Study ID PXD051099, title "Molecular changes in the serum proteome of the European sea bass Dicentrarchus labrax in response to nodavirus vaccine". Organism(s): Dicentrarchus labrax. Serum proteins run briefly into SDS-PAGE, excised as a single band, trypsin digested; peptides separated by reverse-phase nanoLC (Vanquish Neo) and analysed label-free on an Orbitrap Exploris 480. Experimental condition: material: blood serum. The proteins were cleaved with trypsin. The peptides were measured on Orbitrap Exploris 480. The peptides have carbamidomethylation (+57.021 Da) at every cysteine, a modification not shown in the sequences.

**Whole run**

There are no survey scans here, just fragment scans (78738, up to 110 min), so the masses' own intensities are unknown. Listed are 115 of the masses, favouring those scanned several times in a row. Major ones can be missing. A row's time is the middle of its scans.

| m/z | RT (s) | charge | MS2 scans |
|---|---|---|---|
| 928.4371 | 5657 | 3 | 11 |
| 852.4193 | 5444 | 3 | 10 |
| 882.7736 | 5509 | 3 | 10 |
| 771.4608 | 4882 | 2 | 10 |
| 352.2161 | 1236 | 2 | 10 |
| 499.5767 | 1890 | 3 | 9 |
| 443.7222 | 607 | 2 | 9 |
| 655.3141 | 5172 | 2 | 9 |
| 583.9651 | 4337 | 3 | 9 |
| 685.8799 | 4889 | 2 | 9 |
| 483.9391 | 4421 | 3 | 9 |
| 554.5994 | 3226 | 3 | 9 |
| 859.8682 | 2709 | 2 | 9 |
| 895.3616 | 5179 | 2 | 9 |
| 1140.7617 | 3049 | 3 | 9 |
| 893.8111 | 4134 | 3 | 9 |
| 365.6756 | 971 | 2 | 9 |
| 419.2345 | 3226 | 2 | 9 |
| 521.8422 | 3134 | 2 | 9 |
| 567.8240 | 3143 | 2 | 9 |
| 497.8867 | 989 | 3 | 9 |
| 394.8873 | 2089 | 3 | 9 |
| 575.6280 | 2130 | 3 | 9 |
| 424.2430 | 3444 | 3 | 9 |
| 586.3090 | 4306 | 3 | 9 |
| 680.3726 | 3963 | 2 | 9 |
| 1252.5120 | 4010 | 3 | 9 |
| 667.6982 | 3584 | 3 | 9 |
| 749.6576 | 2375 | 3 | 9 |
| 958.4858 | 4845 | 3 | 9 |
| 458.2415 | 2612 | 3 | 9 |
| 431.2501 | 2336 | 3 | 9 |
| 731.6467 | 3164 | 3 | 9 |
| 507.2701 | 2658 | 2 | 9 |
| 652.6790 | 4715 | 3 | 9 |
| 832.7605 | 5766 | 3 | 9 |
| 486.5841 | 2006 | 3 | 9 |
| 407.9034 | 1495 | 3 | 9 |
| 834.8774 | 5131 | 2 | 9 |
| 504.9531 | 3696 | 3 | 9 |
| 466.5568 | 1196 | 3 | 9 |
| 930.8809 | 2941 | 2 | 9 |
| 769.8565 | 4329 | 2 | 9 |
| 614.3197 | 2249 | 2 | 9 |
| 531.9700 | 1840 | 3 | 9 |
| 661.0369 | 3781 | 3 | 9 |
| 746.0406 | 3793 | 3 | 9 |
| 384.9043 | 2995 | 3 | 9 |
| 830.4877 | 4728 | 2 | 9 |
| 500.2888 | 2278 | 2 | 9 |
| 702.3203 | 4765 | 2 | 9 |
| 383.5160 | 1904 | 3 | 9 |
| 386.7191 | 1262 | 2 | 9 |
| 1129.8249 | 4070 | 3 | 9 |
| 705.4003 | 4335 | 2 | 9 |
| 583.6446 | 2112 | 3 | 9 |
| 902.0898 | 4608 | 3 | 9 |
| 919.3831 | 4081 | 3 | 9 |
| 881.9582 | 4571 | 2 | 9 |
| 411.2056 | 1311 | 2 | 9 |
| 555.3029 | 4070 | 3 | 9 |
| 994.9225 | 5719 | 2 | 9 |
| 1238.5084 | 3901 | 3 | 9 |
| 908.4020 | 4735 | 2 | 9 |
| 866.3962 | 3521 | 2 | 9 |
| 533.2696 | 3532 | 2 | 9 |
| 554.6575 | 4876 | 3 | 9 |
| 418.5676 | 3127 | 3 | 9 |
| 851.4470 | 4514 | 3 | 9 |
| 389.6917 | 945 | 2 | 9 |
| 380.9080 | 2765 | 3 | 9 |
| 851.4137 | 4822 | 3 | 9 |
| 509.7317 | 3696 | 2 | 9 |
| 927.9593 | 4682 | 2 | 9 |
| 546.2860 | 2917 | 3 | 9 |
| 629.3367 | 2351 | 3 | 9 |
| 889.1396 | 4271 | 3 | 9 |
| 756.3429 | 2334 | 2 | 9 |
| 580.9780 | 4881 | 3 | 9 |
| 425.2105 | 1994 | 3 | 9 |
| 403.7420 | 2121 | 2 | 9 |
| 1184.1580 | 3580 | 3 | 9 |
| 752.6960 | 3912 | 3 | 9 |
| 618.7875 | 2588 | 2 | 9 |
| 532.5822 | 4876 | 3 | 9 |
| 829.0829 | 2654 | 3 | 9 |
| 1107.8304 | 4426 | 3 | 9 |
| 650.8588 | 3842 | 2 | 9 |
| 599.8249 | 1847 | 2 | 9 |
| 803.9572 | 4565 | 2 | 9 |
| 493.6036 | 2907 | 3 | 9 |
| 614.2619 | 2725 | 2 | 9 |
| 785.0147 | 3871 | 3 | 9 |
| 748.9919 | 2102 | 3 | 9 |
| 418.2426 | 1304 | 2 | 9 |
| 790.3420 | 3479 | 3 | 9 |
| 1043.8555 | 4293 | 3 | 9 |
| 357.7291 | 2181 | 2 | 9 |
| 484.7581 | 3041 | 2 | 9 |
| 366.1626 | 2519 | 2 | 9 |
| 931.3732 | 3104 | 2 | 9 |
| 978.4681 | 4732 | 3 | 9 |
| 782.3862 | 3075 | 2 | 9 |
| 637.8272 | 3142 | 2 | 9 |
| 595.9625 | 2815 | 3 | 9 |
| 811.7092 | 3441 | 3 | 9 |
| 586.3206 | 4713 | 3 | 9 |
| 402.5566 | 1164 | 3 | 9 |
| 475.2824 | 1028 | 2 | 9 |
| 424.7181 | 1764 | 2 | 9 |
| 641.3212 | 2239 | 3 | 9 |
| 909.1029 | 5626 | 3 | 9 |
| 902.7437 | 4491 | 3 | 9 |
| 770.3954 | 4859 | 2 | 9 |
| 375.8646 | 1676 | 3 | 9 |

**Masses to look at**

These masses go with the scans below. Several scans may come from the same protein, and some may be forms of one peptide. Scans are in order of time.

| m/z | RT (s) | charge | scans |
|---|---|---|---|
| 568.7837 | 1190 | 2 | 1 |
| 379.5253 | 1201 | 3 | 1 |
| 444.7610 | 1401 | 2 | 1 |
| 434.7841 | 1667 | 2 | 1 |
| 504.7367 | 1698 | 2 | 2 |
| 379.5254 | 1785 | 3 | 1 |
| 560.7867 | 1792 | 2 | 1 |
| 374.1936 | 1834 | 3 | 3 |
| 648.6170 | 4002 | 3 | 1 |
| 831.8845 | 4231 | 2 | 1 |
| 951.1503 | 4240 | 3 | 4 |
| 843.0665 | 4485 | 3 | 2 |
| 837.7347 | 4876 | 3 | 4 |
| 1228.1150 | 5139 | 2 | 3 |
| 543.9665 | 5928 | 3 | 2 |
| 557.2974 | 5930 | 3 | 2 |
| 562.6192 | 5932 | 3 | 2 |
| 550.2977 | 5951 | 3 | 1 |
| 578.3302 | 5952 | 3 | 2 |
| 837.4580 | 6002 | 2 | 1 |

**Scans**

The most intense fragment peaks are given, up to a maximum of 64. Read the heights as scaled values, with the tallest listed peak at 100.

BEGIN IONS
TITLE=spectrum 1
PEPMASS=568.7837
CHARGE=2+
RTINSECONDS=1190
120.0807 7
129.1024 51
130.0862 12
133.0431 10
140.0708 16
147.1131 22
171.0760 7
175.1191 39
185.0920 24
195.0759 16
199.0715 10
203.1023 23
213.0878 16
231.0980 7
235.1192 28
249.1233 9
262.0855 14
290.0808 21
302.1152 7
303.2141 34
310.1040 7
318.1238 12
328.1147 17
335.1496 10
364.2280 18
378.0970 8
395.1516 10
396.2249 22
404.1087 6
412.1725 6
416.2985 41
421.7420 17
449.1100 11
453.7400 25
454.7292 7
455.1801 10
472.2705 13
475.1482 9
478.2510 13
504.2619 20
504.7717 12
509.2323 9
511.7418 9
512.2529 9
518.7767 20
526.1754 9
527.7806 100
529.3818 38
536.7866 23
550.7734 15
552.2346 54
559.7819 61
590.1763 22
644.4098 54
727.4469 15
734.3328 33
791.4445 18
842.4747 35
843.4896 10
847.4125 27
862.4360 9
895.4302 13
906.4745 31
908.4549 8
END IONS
Suggested sequence: ETDM(+15.99)DIIRK
Assignment confidence: 0.99
Alternatives: none
Labelled peaks: prec-H2O²⁺ at 559.7819, y5 at 644.4098, y1-H2O at 129.1024, y3 at 416.2985, y4 at 529.3818, y7-CH4SO at 842.4747, y2 at 303.2141, y7 at 906.4745, y7²⁺ at 453.7400, a2 at 203.1023, prec-CH4SO²⁺ at 536.7866, y6²⁺ at 396.2249, y1 at 147.1131, b5-H2O at 590.1763, y8²⁺ at 504.2619, y6 at 791.4445, y6-CH4SO²⁺ at 364.2280, b3-H2O at 328.1147, y7-CH4SO²⁺ at 421.7420, b2-H2O at 213.0878, y6-CH4SO at 727.4469, y1-NH3 at 130.0862, b4-H2O at 475.1482, internal DM(+15.99)D at 378.0970, b2 at 231.0980

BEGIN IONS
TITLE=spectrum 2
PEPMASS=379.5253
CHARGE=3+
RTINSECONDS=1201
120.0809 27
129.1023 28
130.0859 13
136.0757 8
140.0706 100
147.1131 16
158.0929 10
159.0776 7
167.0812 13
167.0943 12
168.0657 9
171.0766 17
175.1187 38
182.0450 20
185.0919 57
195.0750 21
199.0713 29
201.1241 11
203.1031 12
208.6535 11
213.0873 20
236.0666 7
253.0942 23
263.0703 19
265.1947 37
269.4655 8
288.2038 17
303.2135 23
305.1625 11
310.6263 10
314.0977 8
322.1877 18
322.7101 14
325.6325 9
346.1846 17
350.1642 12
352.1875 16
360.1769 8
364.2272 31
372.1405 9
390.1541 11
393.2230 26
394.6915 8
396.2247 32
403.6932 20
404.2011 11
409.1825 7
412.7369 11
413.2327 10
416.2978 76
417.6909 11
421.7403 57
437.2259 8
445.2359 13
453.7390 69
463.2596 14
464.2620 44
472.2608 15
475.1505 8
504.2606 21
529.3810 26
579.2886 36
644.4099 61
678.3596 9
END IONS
The same neutral mass as scan 1, in a different charge state and at about the same time. Recurring here: scan 1's y1, y2, y3, y4, y5, y6²⁺, y7²⁺ and y8²⁺.
Suggested sequence: ETDM(+15.99)DIIRK
Assignment confidence: 0.99
Alternatives: none
Labelled peaks: y3 at 416.2978, y7²⁺ at 453.7390, y5 at 644.4099, y7-CH4SO²⁺ at 421.7403, y4²⁺ at 265.1947, y6²⁺ at 396.2247, y6-CH4SO²⁺ at 364.2272, y1-H2O at 129.1023, y4 at 529.3810, y2 at 303.2135, y8²⁺ at 504.2606, b2-H2O at 213.0873, y1 at 147.1131, y8-CH4SO²⁺ at 472.2608, y5²⁺ at 322.7101, y1-NH3 at 130.0859, a2 at 203.1031, y3²⁺ at 208.6535, b4-H2O at 475.1505

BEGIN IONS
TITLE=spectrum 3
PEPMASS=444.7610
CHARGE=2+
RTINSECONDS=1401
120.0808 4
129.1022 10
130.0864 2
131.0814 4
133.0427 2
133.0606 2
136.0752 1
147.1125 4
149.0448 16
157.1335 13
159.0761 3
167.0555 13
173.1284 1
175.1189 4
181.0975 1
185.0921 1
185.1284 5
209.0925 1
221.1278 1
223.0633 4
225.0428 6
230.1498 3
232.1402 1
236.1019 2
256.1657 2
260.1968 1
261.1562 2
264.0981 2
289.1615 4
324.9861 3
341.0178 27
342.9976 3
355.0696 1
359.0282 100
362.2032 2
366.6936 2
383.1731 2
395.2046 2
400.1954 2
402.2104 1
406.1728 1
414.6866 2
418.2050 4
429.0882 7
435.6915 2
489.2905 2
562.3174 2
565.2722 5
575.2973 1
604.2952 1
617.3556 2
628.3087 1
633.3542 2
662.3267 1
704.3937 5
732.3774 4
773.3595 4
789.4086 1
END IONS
Suggested sequence: AIAASITKN
Assignment confidence: 0.80
Alternatives: none
Labelled peaks: a2 at 157.1335, b2 at 185.1284, y7 at 704.3937, y3 at 362.2032, y2 at 261.1562, y5 at 562.3174, b3 at 256.1657, y6 at 633.3542, y1 at 133.0606

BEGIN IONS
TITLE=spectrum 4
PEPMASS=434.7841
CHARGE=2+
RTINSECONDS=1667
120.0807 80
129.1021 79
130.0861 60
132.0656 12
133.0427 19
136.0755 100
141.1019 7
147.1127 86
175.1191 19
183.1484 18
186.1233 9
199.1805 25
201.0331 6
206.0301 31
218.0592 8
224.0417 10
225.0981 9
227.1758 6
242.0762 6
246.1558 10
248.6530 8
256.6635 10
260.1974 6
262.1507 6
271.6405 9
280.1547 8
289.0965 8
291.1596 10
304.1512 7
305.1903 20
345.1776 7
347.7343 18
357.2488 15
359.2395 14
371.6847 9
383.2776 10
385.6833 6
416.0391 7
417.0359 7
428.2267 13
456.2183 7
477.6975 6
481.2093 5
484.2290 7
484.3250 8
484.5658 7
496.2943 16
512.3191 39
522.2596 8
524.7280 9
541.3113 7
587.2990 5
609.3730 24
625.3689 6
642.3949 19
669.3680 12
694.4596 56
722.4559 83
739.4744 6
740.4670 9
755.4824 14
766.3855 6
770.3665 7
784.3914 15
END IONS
Suggested sequence: LLRPEIK
Assignment confidence: 0.30
Alternatives: LRIEPIK, probability 0.10; IRLEPLK, probability 0.10
Labelled peaks (top candidate): y1 at 147.1127, b6 at 722.4559, y1-H2O at 129.1021, y1-NH3 at 130.0861, a6 at 694.4596, a2 at 199.1805, b5 at 609.3730, b5²⁺ at 305.1903, y5 at 642.3949, y6 at 755.4824, b3 at 383.2776, b2 at 227.1758, y5-NH3 at 625.3689, y2 at 260.1974

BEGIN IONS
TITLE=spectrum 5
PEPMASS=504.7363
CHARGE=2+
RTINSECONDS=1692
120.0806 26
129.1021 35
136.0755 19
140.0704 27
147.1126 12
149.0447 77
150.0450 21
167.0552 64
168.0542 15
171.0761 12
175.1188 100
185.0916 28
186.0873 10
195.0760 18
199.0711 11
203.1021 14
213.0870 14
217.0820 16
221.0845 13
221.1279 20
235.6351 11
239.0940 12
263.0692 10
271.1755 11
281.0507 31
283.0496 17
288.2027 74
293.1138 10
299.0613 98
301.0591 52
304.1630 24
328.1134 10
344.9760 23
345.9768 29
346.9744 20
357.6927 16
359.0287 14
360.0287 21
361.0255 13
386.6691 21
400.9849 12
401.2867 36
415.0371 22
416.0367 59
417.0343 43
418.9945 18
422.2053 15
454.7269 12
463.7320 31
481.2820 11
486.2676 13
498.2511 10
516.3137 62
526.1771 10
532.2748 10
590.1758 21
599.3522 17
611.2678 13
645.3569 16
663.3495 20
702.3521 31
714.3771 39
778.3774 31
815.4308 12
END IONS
Compared with scan 1, the neutral mass is about 128.09 Da lighter. Moved by the same mass: scan 1's y2 to 175.1188 (y1 here), y3 to 288.2027 (y2 here), y4 to 401.2867 (y3 here), y5 to 516.3137 (y4 here), y6 to 663.3495 (y5 here).
Suggested sequence: ETDM(+15.99)DIIR
Assignment confidence: 0.99
Alternatives: none
Labelled peaks: y1 at 175.1188, y2 at 288.2027, y4 at 516.3137, y6-CH4SO at 714.3771, y3 at 401.2867, y6 at 778.3774, b5-H2O at 590.1758, y5 at 663.3495, y5-CH4SO at 599.3522, a2 at 203.1021, b2-H2O at 213.0870, y7-CH4SO at 815.4308, y2-NH3 at 271.1755, b3-H2O at 328.1134

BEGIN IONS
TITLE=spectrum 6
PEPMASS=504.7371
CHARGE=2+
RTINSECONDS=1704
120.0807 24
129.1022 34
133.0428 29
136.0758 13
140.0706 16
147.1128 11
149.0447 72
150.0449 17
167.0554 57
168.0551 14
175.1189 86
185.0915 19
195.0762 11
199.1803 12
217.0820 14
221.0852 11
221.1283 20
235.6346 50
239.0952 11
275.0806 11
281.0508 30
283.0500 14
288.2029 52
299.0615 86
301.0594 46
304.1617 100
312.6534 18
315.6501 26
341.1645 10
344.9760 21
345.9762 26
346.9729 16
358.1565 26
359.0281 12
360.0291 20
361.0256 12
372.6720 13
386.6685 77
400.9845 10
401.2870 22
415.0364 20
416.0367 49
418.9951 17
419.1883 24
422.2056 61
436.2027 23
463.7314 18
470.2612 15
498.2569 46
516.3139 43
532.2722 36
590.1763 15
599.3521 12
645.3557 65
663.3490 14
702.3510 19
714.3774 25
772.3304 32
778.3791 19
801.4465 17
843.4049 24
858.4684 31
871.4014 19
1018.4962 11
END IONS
The same precursor as scan 5 and at about the same time. Recurring here: that scan's y1, y2, y3, y4, y5 and y6.
Suggested sequence: ETDM(+15.99)DIIR
Assignment confidence: 0.90
Alternatives: none
Labelled peaks: y1 at 175.1189, y2 at 288.2029, y4 at 516.3139, y6-CH4SO at 714.3774, y3 at 401.2870, y6 at 778.3791, b5-H2O at 590.1763, y5 at 663.3490, y5-CH4SO at 599.3521

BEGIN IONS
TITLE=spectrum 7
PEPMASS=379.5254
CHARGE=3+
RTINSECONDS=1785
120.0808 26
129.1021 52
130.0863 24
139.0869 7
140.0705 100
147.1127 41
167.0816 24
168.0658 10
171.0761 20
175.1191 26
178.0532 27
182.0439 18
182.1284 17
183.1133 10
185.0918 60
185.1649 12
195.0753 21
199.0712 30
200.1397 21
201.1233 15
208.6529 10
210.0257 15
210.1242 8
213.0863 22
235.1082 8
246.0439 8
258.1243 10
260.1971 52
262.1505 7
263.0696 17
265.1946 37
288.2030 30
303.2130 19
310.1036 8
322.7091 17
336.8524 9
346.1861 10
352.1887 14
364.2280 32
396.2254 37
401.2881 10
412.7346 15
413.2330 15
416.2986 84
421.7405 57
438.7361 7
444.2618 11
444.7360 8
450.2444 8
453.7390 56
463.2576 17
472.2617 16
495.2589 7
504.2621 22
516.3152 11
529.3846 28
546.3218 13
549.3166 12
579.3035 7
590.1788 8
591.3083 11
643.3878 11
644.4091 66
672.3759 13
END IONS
The same precursor as scan 2, but 10 min later. The peaks in common include that scan's y3²⁺, y4, y4²⁺, y5, y5²⁺, y6²⁺, y7²⁺ and y8²⁺.
Suggested sequence: ETDM(+15.99)DIIRK
Assignment confidence: 0.99
Alternatives: none
Labelled peaks: y3 at 416.2986, y5 at 644.4091, y7-CH4SO²⁺ at 421.7405, y7²⁺ at 453.7390, y1-H2O at 129.1021, y1 at 147.1127, y6²⁺ at 396.2254, y4²⁺ at 265.1946, y6-CH4SO²⁺ at 364.2280, y4 at 529.3846, y1-NH3 at 130.0863, y8²⁺ at 504.2621, b2-H2O at 213.0863, y3-NH3²⁺ at 200.1397, y2 at 303.2130, y5²⁺ at 322.7091, y8-CH4SO²⁺ at 472.2617, y3²⁺ at 208.6529, y7-H2O²⁺ at 444.7360, b5-H2O at 590.1788, y8-H2O²⁺ at 495.2589

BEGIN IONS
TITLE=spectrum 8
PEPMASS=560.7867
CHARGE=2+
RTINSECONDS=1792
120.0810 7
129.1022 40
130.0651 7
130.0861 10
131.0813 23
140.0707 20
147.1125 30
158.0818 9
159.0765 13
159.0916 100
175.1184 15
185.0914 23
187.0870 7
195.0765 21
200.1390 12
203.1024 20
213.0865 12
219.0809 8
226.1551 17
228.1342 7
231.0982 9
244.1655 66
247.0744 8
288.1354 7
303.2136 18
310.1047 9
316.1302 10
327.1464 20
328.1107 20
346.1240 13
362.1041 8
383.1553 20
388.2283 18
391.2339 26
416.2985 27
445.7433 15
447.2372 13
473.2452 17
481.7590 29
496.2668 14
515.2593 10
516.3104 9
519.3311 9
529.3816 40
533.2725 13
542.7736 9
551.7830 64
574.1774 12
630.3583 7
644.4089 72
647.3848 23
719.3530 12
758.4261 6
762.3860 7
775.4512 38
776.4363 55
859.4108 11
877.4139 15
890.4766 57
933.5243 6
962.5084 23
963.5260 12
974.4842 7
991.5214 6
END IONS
Relative to scan 1, this peptide measures about 15.99 Da lighter. Shared peaks include that scan's b2, y1, y2, y3, y4 and y5. Moved by the same mass, divided by the ion's charge: scan 1's y6 to 775.4512, y6²⁺ to 388.2283, y7 to 890.4766, y7²⁺ to 445.7433, y8²⁺ to 496.2668.
Suggested sequence: ETDMDIIRK
Assignment confidence: 0.99
Alternatives: none
Labelled peaks: y5 at 644.4089, prec-H2O²⁺ at 551.7830, y7 at 890.4766, y4 at 529.3816, y1-H2O at 129.1022, y6 at 775.4512, y1 at 147.1125, y3 at 416.2985, a2 at 203.1024, b3-H2O at 328.1107, y6²⁺ at 388.2283, y2 at 303.2136, internal MDII at 473.2452, y7²⁺ at 445.7433, y8²⁺ at 496.2668, b3 at 346.1240, b5-H2O at 574.1774, b2-H2O at 213.0865, y1-NH3 at 130.0861, b2 at 231.0982, internal DMD at 362.1041, y6-NH3 at 758.4261, y8 at 991.5214

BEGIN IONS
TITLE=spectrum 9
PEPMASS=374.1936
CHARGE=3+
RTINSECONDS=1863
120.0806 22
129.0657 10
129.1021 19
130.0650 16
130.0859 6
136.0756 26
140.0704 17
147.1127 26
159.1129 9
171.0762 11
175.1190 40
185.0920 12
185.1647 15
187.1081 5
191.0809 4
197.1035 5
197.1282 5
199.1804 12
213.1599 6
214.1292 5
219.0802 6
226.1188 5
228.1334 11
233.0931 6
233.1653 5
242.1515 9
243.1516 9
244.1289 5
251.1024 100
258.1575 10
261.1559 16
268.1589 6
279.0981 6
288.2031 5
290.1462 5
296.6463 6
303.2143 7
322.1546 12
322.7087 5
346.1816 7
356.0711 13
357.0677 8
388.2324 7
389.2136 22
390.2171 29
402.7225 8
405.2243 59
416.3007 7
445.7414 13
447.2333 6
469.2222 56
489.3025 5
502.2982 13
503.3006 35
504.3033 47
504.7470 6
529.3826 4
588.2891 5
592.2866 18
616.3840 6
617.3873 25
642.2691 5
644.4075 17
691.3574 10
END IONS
Same neutral mass as scan 8, in a different charge state. Recurring here: that scan's y1, y2, y3, y4, y5, y6²⁺ and y7²⁺.
Suggested sequence: ETDMDIIRK
Assignment confidence: 0.90
Alternatives: none
Labelled peaks: y1 at 147.1127, y1-H2O at 129.1021, y5 at 644.4075, y7²⁺ at 445.7414, y6²⁺ at 388.2324, y2 at 303.2143, y3 at 416.3007, y1-NH3 at 130.0859, y5²⁺ at 322.7087, y4 at 529.3826

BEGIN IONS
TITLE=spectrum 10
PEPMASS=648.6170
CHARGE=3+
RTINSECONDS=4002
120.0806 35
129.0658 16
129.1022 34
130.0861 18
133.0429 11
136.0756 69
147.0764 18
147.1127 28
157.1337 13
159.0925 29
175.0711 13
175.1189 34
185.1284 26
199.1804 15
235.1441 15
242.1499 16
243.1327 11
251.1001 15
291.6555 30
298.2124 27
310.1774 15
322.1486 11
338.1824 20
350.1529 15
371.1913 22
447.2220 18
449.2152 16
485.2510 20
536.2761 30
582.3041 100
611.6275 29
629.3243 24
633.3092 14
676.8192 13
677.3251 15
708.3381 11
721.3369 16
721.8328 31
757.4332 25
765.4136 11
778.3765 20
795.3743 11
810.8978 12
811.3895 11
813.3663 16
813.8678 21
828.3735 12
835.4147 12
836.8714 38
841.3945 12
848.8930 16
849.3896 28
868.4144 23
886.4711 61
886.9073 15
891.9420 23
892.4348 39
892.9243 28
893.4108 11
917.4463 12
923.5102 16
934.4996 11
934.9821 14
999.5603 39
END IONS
Suggested sequence: unidentified

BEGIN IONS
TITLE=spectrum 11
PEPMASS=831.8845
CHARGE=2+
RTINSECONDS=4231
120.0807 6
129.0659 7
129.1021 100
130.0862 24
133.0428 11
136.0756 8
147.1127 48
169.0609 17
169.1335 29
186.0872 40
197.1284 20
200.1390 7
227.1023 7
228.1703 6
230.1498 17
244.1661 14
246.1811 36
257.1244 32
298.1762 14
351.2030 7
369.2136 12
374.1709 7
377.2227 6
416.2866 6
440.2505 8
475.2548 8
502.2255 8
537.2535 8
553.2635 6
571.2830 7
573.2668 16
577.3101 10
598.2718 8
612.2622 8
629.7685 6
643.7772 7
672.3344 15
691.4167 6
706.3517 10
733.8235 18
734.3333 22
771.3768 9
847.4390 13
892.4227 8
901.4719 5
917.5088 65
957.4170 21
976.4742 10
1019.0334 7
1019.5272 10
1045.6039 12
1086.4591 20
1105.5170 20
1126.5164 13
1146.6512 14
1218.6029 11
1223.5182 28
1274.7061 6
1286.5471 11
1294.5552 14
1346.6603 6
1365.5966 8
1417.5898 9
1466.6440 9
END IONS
Suggested sequence: PVTAAHEGEYACMVK
Assignment confidence: 0.99
Alternatives: none
Labelled peaks: y1-H2O at 129.1021, y1 at 147.1127, y2 at 246.1811, a2 at 169.1335, y10 at 1223.5182, y1-NH3 at 130.0862, y8 at 957.4170, b2 at 197.1284, y9 at 1086.4591, y13²⁺ at 733.8235, b3 at 298.1762, y11 at 1294.5552, b11 at 1126.5164, b4 at 369.2136, C(cam) immonium at 133.0428, b12 at 1286.5471, b7 at 706.3517, b6 at 577.3101, y13 at 1466.6440, b13 at 1417.5898, b5 at 440.2505, y10²⁺ at 612.2622, b9 at 892.4227, Y immonium at 136.0756, y12 at 1365.5966, y4 at 537.2535, b12²⁺ at 643.7772, b4-H2O at 351.2030, y3 at 377.2227, y2-H2O at 228.1703

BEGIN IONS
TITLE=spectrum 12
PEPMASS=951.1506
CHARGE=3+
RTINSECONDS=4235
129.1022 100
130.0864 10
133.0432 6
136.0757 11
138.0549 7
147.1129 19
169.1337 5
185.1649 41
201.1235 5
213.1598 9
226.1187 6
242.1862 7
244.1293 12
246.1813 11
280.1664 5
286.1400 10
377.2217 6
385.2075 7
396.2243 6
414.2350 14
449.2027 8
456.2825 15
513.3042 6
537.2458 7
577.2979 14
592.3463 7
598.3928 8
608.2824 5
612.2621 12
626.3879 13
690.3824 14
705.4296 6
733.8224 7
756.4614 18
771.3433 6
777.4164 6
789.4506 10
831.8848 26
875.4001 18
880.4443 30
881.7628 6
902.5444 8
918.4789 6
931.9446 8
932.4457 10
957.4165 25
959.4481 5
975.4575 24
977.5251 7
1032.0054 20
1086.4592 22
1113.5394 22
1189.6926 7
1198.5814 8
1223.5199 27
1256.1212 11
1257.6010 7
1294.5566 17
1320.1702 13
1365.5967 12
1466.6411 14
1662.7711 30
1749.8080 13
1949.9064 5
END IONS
Against scan 11, this peptide measures about 1188.68 Da heavier. The peaks in common include scan 11's y8, y9, y10, y10²⁺, y11, y12, y13 and y13²⁺.
Suggested sequence: VIKDGLYLSLSPVTAAHEGEYACMVK
Assignment confidence: 0.99
Alternatives: none
Labelled peaks: y1-H2O at 129.1022, a2 at 185.1649, y15 at 1662.7711, y10 at 1223.5199, y15²⁺ at 831.8848, y8 at 957.4165, y18²⁺ at 975.4575, y9 at 1086.4592, y20²⁺ at 1113.5394, y19²⁺ at 1032.0054, y1 at 147.1129, y16²⁺ at 875.4001, y11 at 1294.5566, b4 at 456.2825, y13 at 1466.6411, internal IKDG at 414.2350, y16 at 1749.8080, b6 at 626.3879, y10²⁺ at 612.2621, internal KD at 244.1293, y12 at 1365.5967, y2 at 246.1813, Y immonium at 136.0757, internal DGL at 286.1400, y1-NH3 at 130.0864, y17²⁺ isotope at 932.4457, b7 at 789.4506, b2 at 213.1598, b8 at 902.5444, y22²⁺ at 1198.5814, internal DGLY at 449.2027, y17²⁺ at 931.9446, a6 at 598.3928, y4 at 537.2458, internal IK at 242.1862, internal SLSP at 385.2075, b11 at 1189.6926, y13²⁺ at 733.8224, y3 at 377.2217, b5 at 513.3042, C(cam) immonium at 133.0432, y18 at 1949.9064, internal LS at 201.1235, y5 at 608.2824

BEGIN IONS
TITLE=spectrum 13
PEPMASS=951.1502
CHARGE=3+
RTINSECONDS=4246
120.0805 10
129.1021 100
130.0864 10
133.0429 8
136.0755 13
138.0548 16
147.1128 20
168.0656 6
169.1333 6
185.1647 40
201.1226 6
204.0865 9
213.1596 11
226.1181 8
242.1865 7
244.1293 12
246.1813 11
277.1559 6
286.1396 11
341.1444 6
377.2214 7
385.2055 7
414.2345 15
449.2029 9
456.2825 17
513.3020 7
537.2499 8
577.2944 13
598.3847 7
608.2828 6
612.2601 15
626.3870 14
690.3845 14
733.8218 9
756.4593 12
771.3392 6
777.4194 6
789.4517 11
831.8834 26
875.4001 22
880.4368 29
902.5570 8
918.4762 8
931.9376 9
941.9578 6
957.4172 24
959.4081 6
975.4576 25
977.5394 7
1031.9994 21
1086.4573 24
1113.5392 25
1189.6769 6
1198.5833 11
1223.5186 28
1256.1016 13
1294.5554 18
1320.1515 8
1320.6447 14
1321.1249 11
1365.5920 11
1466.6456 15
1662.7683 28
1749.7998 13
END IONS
Same precursor as scan 12 and at about the same time. Shared peaks include that scan's y15²⁺, y16, y16²⁺, y17²⁺, y18²⁺, y19²⁺, y20²⁺ and y22²⁺.
Suggested sequence: VIKDGLYLSLSPVTAAHEGEYACMVK
Assignment confidence: 0.99
Alternatives: none
Labelled peaks: y1-H2O at 129.1021, a2 at 185.1647, y24³⁺ at 880.4368, y10 at 1223.5186, y15 at 1662.7683, y15²⁺ at 831.8834, y18²⁺ at 975.4576, y20²⁺ at 1113.5392, y9 at 1086.4573, y8 at 957.4172, y16²⁺ at 875.4001, y19²⁺ at 1031.9994, y1 at 147.1128, y11 at 1294.5554, b4 at 456.2825, internal IKDG at 414.2345, y13 at 1466.6456, y10²⁺ at 612.2601, y24²⁺ isotope at 1320.6447, b6 at 626.3870, Y immonium at 136.0755, y23²⁺ at 1256.1016, y16 at 1749.7998, internal KD at 244.1293, y2 at 246.1813, y12 at 1365.5920, b7 at 789.4517, b2 at 213.1596, y22²⁺ at 1198.5833, internal DGL at 286.1396, y1-NH3 at 130.0864, internal DGLY at 449.2029, y17²⁺ at 931.9376, y13²⁺ at 733.8218, C(cam) immonium at 133.0429, y24²⁺ at 1320.1515, y4 at 537.2499, b5 at 513.3020, internal SLSP at 385.2055, internal IK at 242.1865, y3 at 377.2214, y5 at 608.2828, internal LS at 201.1226, b11 at 1189.6769, internal LY at 277.1559

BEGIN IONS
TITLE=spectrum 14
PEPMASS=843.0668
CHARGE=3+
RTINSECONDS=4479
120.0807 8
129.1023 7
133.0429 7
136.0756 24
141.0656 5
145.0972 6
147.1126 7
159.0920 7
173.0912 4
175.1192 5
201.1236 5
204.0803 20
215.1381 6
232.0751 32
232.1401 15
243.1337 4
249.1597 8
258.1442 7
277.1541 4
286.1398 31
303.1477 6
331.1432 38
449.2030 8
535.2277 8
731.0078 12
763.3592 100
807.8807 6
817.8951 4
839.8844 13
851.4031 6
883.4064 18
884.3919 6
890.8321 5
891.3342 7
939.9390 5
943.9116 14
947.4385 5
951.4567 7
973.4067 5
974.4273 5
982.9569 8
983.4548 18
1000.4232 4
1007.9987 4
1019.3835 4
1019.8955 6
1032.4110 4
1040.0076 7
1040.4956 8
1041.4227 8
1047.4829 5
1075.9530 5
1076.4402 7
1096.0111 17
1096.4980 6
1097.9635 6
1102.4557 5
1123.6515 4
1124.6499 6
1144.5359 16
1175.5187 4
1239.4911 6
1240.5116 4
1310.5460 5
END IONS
Suggested sequence: DGLYLSLSPVTAAHEGEYACM(+15.99)VK
Assignment confidence: 0.99
Alternatives: none
Labelled peaks: b3 at 286.1398, Y immonium at 136.0756, y18²⁺ at 983.4548, y16²⁺ at 883.4064, y15²⁺ at 839.8844, b4 at 449.2030, a3 at 258.1442, C(cam) immonium at 133.0429, y18-CH4SO²⁺ at 951.4567, y1-H2O at 129.1023, y19²⁺ at 1040.0076, y1 at 147.1126, y16-CH4SO²⁺ at 851.4031, y15-CH4SO²⁺ at 807.8807, y8 at 973.4067, y9 at 1102.4557, y11 at 1310.5460, y17²⁺ at 939.9390, y10-CH4SO at 1175.5187, y19-CH4SO²⁺ at 1007.9987

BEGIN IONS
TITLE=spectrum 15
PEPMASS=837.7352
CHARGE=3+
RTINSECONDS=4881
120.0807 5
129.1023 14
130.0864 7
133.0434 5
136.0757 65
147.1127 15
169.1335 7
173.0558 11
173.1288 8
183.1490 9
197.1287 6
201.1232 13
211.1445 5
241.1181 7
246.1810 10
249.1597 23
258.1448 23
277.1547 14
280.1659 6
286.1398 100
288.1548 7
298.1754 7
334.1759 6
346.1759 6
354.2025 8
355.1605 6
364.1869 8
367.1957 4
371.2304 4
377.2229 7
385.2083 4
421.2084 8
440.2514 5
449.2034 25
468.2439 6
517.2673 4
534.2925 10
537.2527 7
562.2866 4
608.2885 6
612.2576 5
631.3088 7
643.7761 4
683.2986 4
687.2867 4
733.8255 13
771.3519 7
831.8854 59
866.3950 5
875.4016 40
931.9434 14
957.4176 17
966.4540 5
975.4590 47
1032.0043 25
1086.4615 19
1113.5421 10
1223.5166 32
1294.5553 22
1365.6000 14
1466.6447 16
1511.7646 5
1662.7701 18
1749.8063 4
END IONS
Against scan 14, the neutral mass is about 15.99 Da lighter. Shared peaks include scan 14's b3, b4 and y1. Shifted by that mass, divided by the ion's charge: scan 14's y8 to 957.4176, y9 to 1086.4615, y11 to 1294.5553, y15²⁺ to 831.8854, y16²⁺ to 875.4016.
Suggested sequence: DGLYLSLSPVTAAHEGEYACMVK
Assignment confidence: 0.99
Alternatives: none
Labelled peaks: b3 at 286.1398, Y immonium at 136.0757, y15²⁺ at 831.8854, y18²⁺ at 975.4590, y16²⁺ at 875.4016, y10 at 1223.5166, b4 at 449.2034, y19²⁺ at 1032.0043, internal LY-CO at 249.1597, a3 at 258.1448, y11 at 1294.5553, y9 at 1086.4615, y15 at 1662.7701, y8 at 957.4176, y13 at 1466.6447, y1 at 147.1127, y1-H2O at 129.1023, y17²⁺ at 931.9434, y12 at 1365.6000, internal LY at 277.1547, y13²⁺ at 733.8255, internal LS at 201.1232, b2 at 173.0558, y2 at 246.1810, y20²⁺ at 1113.5421, a5 at 534.2925, internal LS-CO at 173.1288, a4 at 421.2084, internal YLS at 364.1869, y4 at 537.2527, internal PV-CO at 169.1335, internal SLS at 288.1548, y3 at 377.2229, y6 at 771.3519, b6-H2O at 631.3088, y1-NH3 at 130.0864, internal LSP at 298.1754, y5 at 608.2885, internal YLS-H2O at 346.1759, internal PV at 197.1287, internal LSP-H2O at 280.1659, internal GLY at 334.1759, C(cam) immonium at 133.0434, y10²⁺ at 612.2576, y18-H2O²⁺ at 966.4540, y16-H2O²⁺ at 866.3950, internal PVTAA at 440.2514, y16 at 1749.8063, b5 at 562.2866, internal SLSP at 385.2083, y12²⁺ at 683.2986

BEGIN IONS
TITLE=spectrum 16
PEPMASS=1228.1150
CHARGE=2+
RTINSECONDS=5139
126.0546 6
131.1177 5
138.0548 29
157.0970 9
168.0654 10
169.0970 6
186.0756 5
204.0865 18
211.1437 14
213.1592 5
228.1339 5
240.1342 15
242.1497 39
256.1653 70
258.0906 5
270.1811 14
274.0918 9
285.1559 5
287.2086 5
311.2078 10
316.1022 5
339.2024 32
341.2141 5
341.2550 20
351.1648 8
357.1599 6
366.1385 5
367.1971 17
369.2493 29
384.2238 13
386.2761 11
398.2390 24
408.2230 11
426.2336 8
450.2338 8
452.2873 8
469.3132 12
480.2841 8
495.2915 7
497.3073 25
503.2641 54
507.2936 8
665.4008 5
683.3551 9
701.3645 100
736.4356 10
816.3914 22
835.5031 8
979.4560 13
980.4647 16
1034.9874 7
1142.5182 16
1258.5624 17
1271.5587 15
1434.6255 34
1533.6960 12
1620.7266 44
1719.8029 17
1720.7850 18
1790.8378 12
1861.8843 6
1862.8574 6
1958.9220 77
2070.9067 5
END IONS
Suggested sequence: VGVLQPAAVSVYEYYDPTPCVK
Assignment confidence: 0.75
Alternatives: none
Labelled peaks: y6 at 701.3645, y17 at 1958.9220, b3 at 256.1653, y4 at 503.2641, y13 at 1620.7266, internal LQ at 242.1497, y11 at 1434.6255, internal LQP at 339.2024, b4 at 369.2493, b5 at 497.3073, internal GVLQ at 398.2390, y7 at 816.3914, a4 at 341.2550, y14 at 1719.8029, y9 at 1142.5182, y8 isotope at 980.4647, internal PAA at 240.1342, y10 at 1271.5587, internal GVL at 270.1811, y8 at 979.4560, y15 at 1790.8378, y12 at 1533.6960, a5 at 469.3132, b8 at 736.4356, y6-H2O at 683.3551, b2 at 157.0970, internal PAAVS at 426.2336, b9 at 835.5031, b5-NH3 at 480.2841, y18-H2O²⁺ at 1034.9874, internal PA at 169.0970, internal PCV at 357.1599, internal PC at 258.0906, internal VL at 213.1592, b7 at 665.4008

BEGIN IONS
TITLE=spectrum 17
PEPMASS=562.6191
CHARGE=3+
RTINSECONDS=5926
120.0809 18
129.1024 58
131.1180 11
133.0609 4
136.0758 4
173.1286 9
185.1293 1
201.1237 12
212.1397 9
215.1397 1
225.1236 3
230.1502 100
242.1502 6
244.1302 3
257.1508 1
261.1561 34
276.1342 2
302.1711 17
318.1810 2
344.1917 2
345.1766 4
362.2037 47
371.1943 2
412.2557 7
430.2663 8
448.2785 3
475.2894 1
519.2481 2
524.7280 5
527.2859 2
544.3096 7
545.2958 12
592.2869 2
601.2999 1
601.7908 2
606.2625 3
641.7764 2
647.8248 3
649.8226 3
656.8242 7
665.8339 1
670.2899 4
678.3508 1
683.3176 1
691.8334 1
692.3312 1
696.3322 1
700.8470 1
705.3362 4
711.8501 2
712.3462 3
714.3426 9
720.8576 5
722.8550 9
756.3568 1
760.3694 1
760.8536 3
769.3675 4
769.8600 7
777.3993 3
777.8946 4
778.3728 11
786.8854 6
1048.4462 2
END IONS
Suggested sequence: LQEIFEAIAASITKN + a calcium ion in place of two protons (+37.947 Da) (site open)
Assignment confidence: 0.90
Alternatives: none
Labelled peaks: y3 at 362.2037, y2 at 261.1561, F immonium at 120.0809, internal SIT at 302.1711, y5-NH3 at 545.2958, y14-NH3²⁺ at 778.3728, y13²⁺ at 722.8550, y13-NH3²⁺ at 714.3426, internal SITK at 430.2663, y5-H2O at 544.3096, y14²⁺ at 786.8854, b2 at 242.1502, b14²⁺ isotope at 777.8946, y3-NH3 at 345.1766, y1 at 133.0609, b2-NH3 at 225.1236, y2-NH3 at 244.1302, b14²⁺ at 777.3993, y12-NH3²⁺ at 649.8226, y3-H2O at 344.1917, y11²⁺ at 601.7908, b3 at 371.1943, y10-H2O²⁺ at 519.2481, y4 at 475.2894

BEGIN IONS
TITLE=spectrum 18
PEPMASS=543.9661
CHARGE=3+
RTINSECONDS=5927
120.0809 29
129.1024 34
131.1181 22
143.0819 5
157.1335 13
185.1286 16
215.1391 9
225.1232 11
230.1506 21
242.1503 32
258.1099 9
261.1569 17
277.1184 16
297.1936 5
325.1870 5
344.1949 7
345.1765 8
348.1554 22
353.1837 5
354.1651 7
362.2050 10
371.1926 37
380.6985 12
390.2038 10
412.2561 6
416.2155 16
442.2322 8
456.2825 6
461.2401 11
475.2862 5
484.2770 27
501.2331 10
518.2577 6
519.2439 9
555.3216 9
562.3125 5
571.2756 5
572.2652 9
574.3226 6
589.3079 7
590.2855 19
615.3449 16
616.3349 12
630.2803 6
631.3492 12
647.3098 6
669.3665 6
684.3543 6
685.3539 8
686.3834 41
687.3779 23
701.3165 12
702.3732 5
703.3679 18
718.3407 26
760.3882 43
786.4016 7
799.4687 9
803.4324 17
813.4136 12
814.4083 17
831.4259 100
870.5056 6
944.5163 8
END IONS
Compared with scan 17, the neutral mass is about 55.96 Da lighter. Shared peaks include scan 17's b2, b3, y2, y3 and y4.
Suggested sequence: LQEIFEAIAAS(-18.01)ITKN
Assignment confidence: 0.75
Alternatives: none
Labelled peaks: b7 at 831.4259, b6 at 760.3882, y7 at 686.3834, b3 at 371.1926, b2 at 242.1503, F immonium at 120.0809, b4 at 484.2770, internal FEA at 348.1554, internal TK at 230.1506, y2 at 261.1569, a7 at 803.4324, internal FE at 277.1184, y6 at 615.3449, internal AI at 185.1286, internal AI-CO at 157.1335, b7-H2O at 813.4136, b5 at 631.3492, internal IFEA at 461.2401, b2-NH3 at 225.1232, y3 at 362.2050, internal EIF at 390.2038, internal QE at 258.1099, y8 at 799.4687, internal IT at 215.1391, internal EIFE at 519.2439, b8 at 944.5163, y3-NH3 at 345.1765, y3-H2O at 344.1949, b3-NH3 at 354.1651, internal QEIF at 518.2577, a4 at 456.2825, y9 at 870.5056, internal S(-18.01)ITK at 412.2561, internal IAAS(-18.01) at 325.1870, b3-H2O at 353.1837, internal AA at 143.0819, y4 at 475.2862

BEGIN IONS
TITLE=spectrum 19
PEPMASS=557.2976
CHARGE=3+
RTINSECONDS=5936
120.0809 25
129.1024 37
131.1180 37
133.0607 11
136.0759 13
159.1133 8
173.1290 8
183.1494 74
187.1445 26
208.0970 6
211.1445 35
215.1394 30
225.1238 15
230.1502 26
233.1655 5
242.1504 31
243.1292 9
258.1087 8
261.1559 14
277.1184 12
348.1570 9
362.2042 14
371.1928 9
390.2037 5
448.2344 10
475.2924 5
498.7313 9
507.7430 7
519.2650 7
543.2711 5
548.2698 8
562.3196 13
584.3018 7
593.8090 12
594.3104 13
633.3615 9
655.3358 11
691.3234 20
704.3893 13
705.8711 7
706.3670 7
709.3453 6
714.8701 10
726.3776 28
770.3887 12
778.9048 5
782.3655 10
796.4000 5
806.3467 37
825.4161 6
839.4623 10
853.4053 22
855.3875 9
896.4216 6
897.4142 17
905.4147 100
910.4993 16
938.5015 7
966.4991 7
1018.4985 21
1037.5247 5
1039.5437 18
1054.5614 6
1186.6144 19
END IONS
Compared with scan 17, this peptide measures about 15.96 Da lighter. Shared peaks include that scan's b2, b3, y1, y2, y3 and y4. Shifted by that mass, divided by the ion's charge: scan 17's y11²⁺ to 593.8090, y13²⁺ to 714.8701, y14²⁺ to 778.9048.
Suggested sequence: LQEIFEAIAASITKN with a sodium ion in place of a proton (+21.982 Da); the site is not settled
Assignment confidence: 0.90
Alternatives: none
Labelled peaks: b2 at 242.1504, F immonium at 120.0809, b7 at 853.4053, y11 at 1186.6144, y10 at 1039.5437, b2-NH3 at 225.1238, y3 at 362.2042, y2 at 261.1559, y11²⁺ isotope at 594.3104, y7 at 704.3893, y5 at 562.3196, y14-NH3²⁺ at 770.3887, y11²⁺ at 593.8090, y1 at 133.0607, y13²⁺ at 714.8701, b6 at 782.3655, y6 at 633.3615, b3 at 371.1928, y13-NH3²⁺ at 706.3670, y13-H2O²⁺ at 705.8711, b8 at 966.4991, a8 at 938.5015, a7 at 825.4161, internal EIF at 390.2037, b9 at 1037.5247, y14²⁺ at 778.9048, y4 at 475.2924

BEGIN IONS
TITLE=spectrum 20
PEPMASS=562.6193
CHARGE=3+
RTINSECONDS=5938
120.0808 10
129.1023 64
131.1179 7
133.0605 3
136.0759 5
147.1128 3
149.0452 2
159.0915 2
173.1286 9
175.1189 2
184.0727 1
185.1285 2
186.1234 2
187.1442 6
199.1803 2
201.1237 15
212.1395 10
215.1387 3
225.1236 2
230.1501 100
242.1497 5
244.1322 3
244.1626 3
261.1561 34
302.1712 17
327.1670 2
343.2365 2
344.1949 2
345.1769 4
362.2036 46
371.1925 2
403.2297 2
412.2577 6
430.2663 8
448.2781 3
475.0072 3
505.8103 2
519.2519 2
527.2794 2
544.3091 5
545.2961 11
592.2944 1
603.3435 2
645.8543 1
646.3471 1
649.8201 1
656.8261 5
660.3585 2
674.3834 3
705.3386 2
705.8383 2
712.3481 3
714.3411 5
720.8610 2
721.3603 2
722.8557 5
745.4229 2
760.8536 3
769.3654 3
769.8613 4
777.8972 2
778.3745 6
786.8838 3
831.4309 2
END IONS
Suggested sequence: LQEIFEAIAASITKN and a calcium ion in place of two protons (+37.947 Da), position not fixed by the fragments
Assignment confidence: 0.40
Alternatives: none
Labelled peaks: y3 at 362.2036, y2 at 261.1561, internal SIT at 302.1712, y5-NH3 at 545.2961, F immonium at 120.0808, internal SITK at 430.2663, y14-NH3²⁺ at 778.3745, y13-NH3²⁺ at 714.3411, y13²⁺ at 722.8557, y5-H2O at 544.3091, b2 at 242.1497, y3-NH3 at 345.1769, y1 at 133.0605, y14²⁺ at 786.8838, y2-NH3 at 244.1322, b2-NH3 at 225.1236, b3 at 371.1925, y10-H2O²⁺ at 519.2519, y3-H2O at 344.1949, internal ITK at 343.2365, y12-NH3²⁺ at 649.8201

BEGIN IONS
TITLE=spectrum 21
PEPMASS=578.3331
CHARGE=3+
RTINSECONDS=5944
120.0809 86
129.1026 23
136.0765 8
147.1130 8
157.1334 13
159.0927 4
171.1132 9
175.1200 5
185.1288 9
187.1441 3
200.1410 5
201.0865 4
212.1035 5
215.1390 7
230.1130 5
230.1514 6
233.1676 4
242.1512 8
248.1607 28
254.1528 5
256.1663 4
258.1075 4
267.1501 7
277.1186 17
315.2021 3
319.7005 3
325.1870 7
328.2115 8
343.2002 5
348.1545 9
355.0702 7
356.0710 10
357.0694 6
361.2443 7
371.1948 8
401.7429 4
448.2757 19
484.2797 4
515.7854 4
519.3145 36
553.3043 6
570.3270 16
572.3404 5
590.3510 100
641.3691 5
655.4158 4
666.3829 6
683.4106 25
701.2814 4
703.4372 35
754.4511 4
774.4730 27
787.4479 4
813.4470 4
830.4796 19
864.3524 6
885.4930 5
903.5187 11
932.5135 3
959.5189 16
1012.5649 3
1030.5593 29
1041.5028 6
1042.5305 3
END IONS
Suggested sequence: AKLQEIFEAIAASITK
Assignment confidence: 0.99
Alternatives: none
Labelled peaks: y6 at 590.3510, F immonium at 120.0809, y5 at 519.3145, y7 at 703.4372, b9 at 1030.5593, y2 at 248.1607, y8 at 774.4730, b6 at 683.4106, y1-H2O at 129.1026, y4 at 448.2757, b7 at 830.4796, internal FE at 277.1186, b8 at 959.5189, b5 at 570.3270, internal AI-CO at 157.1334, y9 at 903.5187, internal AI at 185.1288, internal FEA at 348.1545, y1 at 147.1130, internal LQE at 371.1948, internal LQ at 242.1512, y3 at 361.2443, internal IT at 215.1390, y2-H2O at 230.1514, b5-NH3 at 553.3043, b6-NH3 at 666.3829, internal AAS at 230.1130, b2 at 200.1410, internal AAS-H2O at 212.1035, internal IAAS at 343.2002, a6 at 655.4158, internal LQEI at 484.2797, internal QE at 258.1075, b7-NH3 at 813.4470, internal AIA at 256.1663, internal EA at 201.0865, b9²⁺ at 515.7854, internal IT-CO at 187.1441

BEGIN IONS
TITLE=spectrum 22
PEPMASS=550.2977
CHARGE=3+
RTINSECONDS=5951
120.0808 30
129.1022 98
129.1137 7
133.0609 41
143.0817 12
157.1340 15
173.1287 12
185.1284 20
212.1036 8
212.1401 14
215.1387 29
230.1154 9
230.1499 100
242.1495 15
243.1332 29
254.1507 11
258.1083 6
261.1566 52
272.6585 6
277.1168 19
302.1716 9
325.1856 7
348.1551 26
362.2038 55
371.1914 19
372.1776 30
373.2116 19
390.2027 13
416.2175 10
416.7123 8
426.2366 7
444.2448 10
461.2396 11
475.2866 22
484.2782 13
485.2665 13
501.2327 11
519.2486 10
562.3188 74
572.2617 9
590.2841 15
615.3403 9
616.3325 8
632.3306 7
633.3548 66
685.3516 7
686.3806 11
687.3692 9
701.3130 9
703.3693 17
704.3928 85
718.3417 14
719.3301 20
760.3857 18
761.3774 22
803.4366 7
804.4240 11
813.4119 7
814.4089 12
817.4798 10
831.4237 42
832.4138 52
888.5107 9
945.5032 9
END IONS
Compared with scan 19, this peptide measures about 21.00 Da lighter. Shared peaks include that scan's y1, y2, y3, y4, y5, y6 and y7. Moved by the same mass: scan 19's b6 to 761.3774, b7 to 832.4138, b8 to 945.5032.
Suggested sequence: LQ(+0.98)EIFEAIAASITKN
Assignment confidence: 0.95
Alternatives: none
Labelled peaks: internal TK at 230.1499, y7 at 704.3928, y5 at 562.3188, y6 at 633.3548, y3 at 362.2038, b7 at 832.4138, y2 at 261.1566, y1 at 133.0609, b3 at 372.1776, F immonium at 120.0808, b2 at 243.1332, a2 at 215.1387, internal FEA at 348.1551, y4 at 475.2866, b6 at 761.3774, internal AI at 185.1284, internal FE at 277.1168, internal ASIT at 373.2116, internal AI-CO at 157.1340, internal TK-H2O at 212.1401, b4 at 485.2665, internal EIF at 390.2027, internal AA at 143.0817, b7-H2O at 814.4089, internal IFEA at 461.2396, y7-H2O at 686.3806, internal Q(+0.98)EIF at 519.2486, y8 at 817.4798, internal AAS at 230.1154, y7-NH3 at 687.3692, internal SIT at 302.1716, y9 at 888.5107, y6-H2O at 615.3403, b8 at 945.5032, y6-NH3 at 616.3325, internal AAS-H2O at 212.1036, b5 at 632.3306, y5-H2O²⁺ at 272.6585

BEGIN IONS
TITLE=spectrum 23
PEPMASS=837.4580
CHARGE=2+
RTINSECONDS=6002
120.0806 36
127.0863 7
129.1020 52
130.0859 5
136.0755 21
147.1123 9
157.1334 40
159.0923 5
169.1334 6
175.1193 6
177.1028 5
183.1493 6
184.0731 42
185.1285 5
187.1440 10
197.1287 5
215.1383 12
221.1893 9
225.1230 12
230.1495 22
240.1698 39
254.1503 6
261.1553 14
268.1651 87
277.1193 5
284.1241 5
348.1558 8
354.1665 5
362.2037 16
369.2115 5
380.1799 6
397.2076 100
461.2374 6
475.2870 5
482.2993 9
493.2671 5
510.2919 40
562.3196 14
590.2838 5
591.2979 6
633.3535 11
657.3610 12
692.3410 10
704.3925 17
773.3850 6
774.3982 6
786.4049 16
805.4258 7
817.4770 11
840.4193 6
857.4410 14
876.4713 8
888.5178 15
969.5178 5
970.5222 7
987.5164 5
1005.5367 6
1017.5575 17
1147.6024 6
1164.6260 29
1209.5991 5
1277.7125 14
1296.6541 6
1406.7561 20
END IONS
Against scan 19, the neutral mass is about 4.03 Da heavier. Recurring here: scan 19's y2, y3, y4, y5, y6 and y7. Moved by the same mass: scan 19's b6 to 786.4049, b7 to 857.4410, b8 to 970.5222.
Suggested sequence: (+26.02)-LQEIFEAIAASITKN
Assignment confidence: 0.85
Alternatives: none
Labelled peaks: b3 at 397.2076, b2 at 268.1651, internal AI-CO at 157.1334, b4 at 510.2919, a2 at 240.1698, F immonium at 120.0806, y11 at 1164.6260, internal TK at 230.1495, y13 at 1406.7561, y10 at 1017.5575, y7 at 704.3925, b6 at 786.4049, y3 at 362.2037, y9 at 888.5178, b7 at 857.4410, y2 at 261.1553, y5 at 562.3196, y12 at 1277.7125, internal IT at 215.1383, b5 at 657.3610, y6 at 633.3535, y8 at 817.4770, internal IT-CO at 187.1440, a4 at 482.2993, internal FEA at 348.1558, b8 at 970.5222, internal IFEA at 461.2374, b7-NH3 at 840.4193, y11-NH3 at 1147.6024, b3-NH3 at 380.1799, y4 at 475.2870, internal AI at 185.1285, b4-NH3 at 493.2671, a3 at 369.2115, internal FE at 277.1193, internal IT-H2O at 197.1287

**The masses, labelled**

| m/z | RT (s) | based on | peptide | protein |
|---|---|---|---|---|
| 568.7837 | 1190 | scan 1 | ETDM(+15.99)DIIRK | serping1 |
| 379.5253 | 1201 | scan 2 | ETDM(+15.99)DIIRK | serping1 |
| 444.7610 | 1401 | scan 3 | AIAASITKN (uncertain) | Apolipoprotein A-I (A0A8P4GDQ8), if the peptide is right |
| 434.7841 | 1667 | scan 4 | LLRPEIK (only a guess) | - |
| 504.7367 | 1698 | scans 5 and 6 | ETDM(+15.99)DIIR | serping1 |
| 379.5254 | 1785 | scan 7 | ETDM(+15.99)DIIRK | serping1 |
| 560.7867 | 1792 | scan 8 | ETDMDIIRK | serping1 |
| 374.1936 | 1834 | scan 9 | ETDMDIIRK | serping1 |
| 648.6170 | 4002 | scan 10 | unknown | - |
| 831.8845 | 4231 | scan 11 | PVTAAHEGEYACMVK | serping1 |
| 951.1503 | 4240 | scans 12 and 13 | VIKDGLYLSLSPVTAAHEGEYACMVK | serping1 |
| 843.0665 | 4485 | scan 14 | DGLYLSLSPVTAAHEGEYACM(+15.99)VK | serping1 |
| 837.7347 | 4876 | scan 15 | DGLYLSLSPVTAAHEGEYACMVK | serping1 |
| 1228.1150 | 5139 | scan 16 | VGVLQPAAVSVYEYYDPTPCVK (uncertain) | - |
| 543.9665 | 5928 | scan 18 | LQEIFEAIAAS(-18.01)ITKN (uncertain) | Apolipoprotein A-I (A0A8P4GDQ8), if the peptide is right |
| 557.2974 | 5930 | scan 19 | LQEIFEAIAASITKN and a sodium ion in place of a proton (+21.982 Da), position not fixed by the fragments | Apolipoprotein A-I (A0A8P4GDQ8) |
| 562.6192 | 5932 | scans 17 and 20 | LQEIFEAIAASITKN + a calcium ion in place of two protons (+37.947 Da) (site open) | Apolipoprotein A-I (A0A8P4GDQ8) |
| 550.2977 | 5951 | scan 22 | LQ(+0.98)EIFEAIAASITKN | Apolipoprotein A-I (A0A8P4GDQ8) |
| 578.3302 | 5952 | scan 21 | AKLQEIFEAIAASITK | Apolipoprotein A-I (A0A8P4GDQ8) |
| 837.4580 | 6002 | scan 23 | (+26.02)-LQEIFEAIAASITKN | Apolipoprotein A-I (A0A8P4GDQ8) |

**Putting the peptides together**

- Scans 1, 2, 5, 6, 7, 8, 9, 11, 12, 13, 14 and 15: 5 peptides of Serpin peptidase inhibitor, clade G (C1 inhibitor), member 1 (serping1, A0A8C4IUI1). These scans cover residues 66-100 of its 598 residues.
- Scans 17, 19, 21, 22 and 23: 2 peptides of Apolipoprotein A-I (LOC127362115, A0A8P4GDQ8). These scans cover residues 247-263 of its 263 residues. Scans 3, 18 and 20 may belong here too.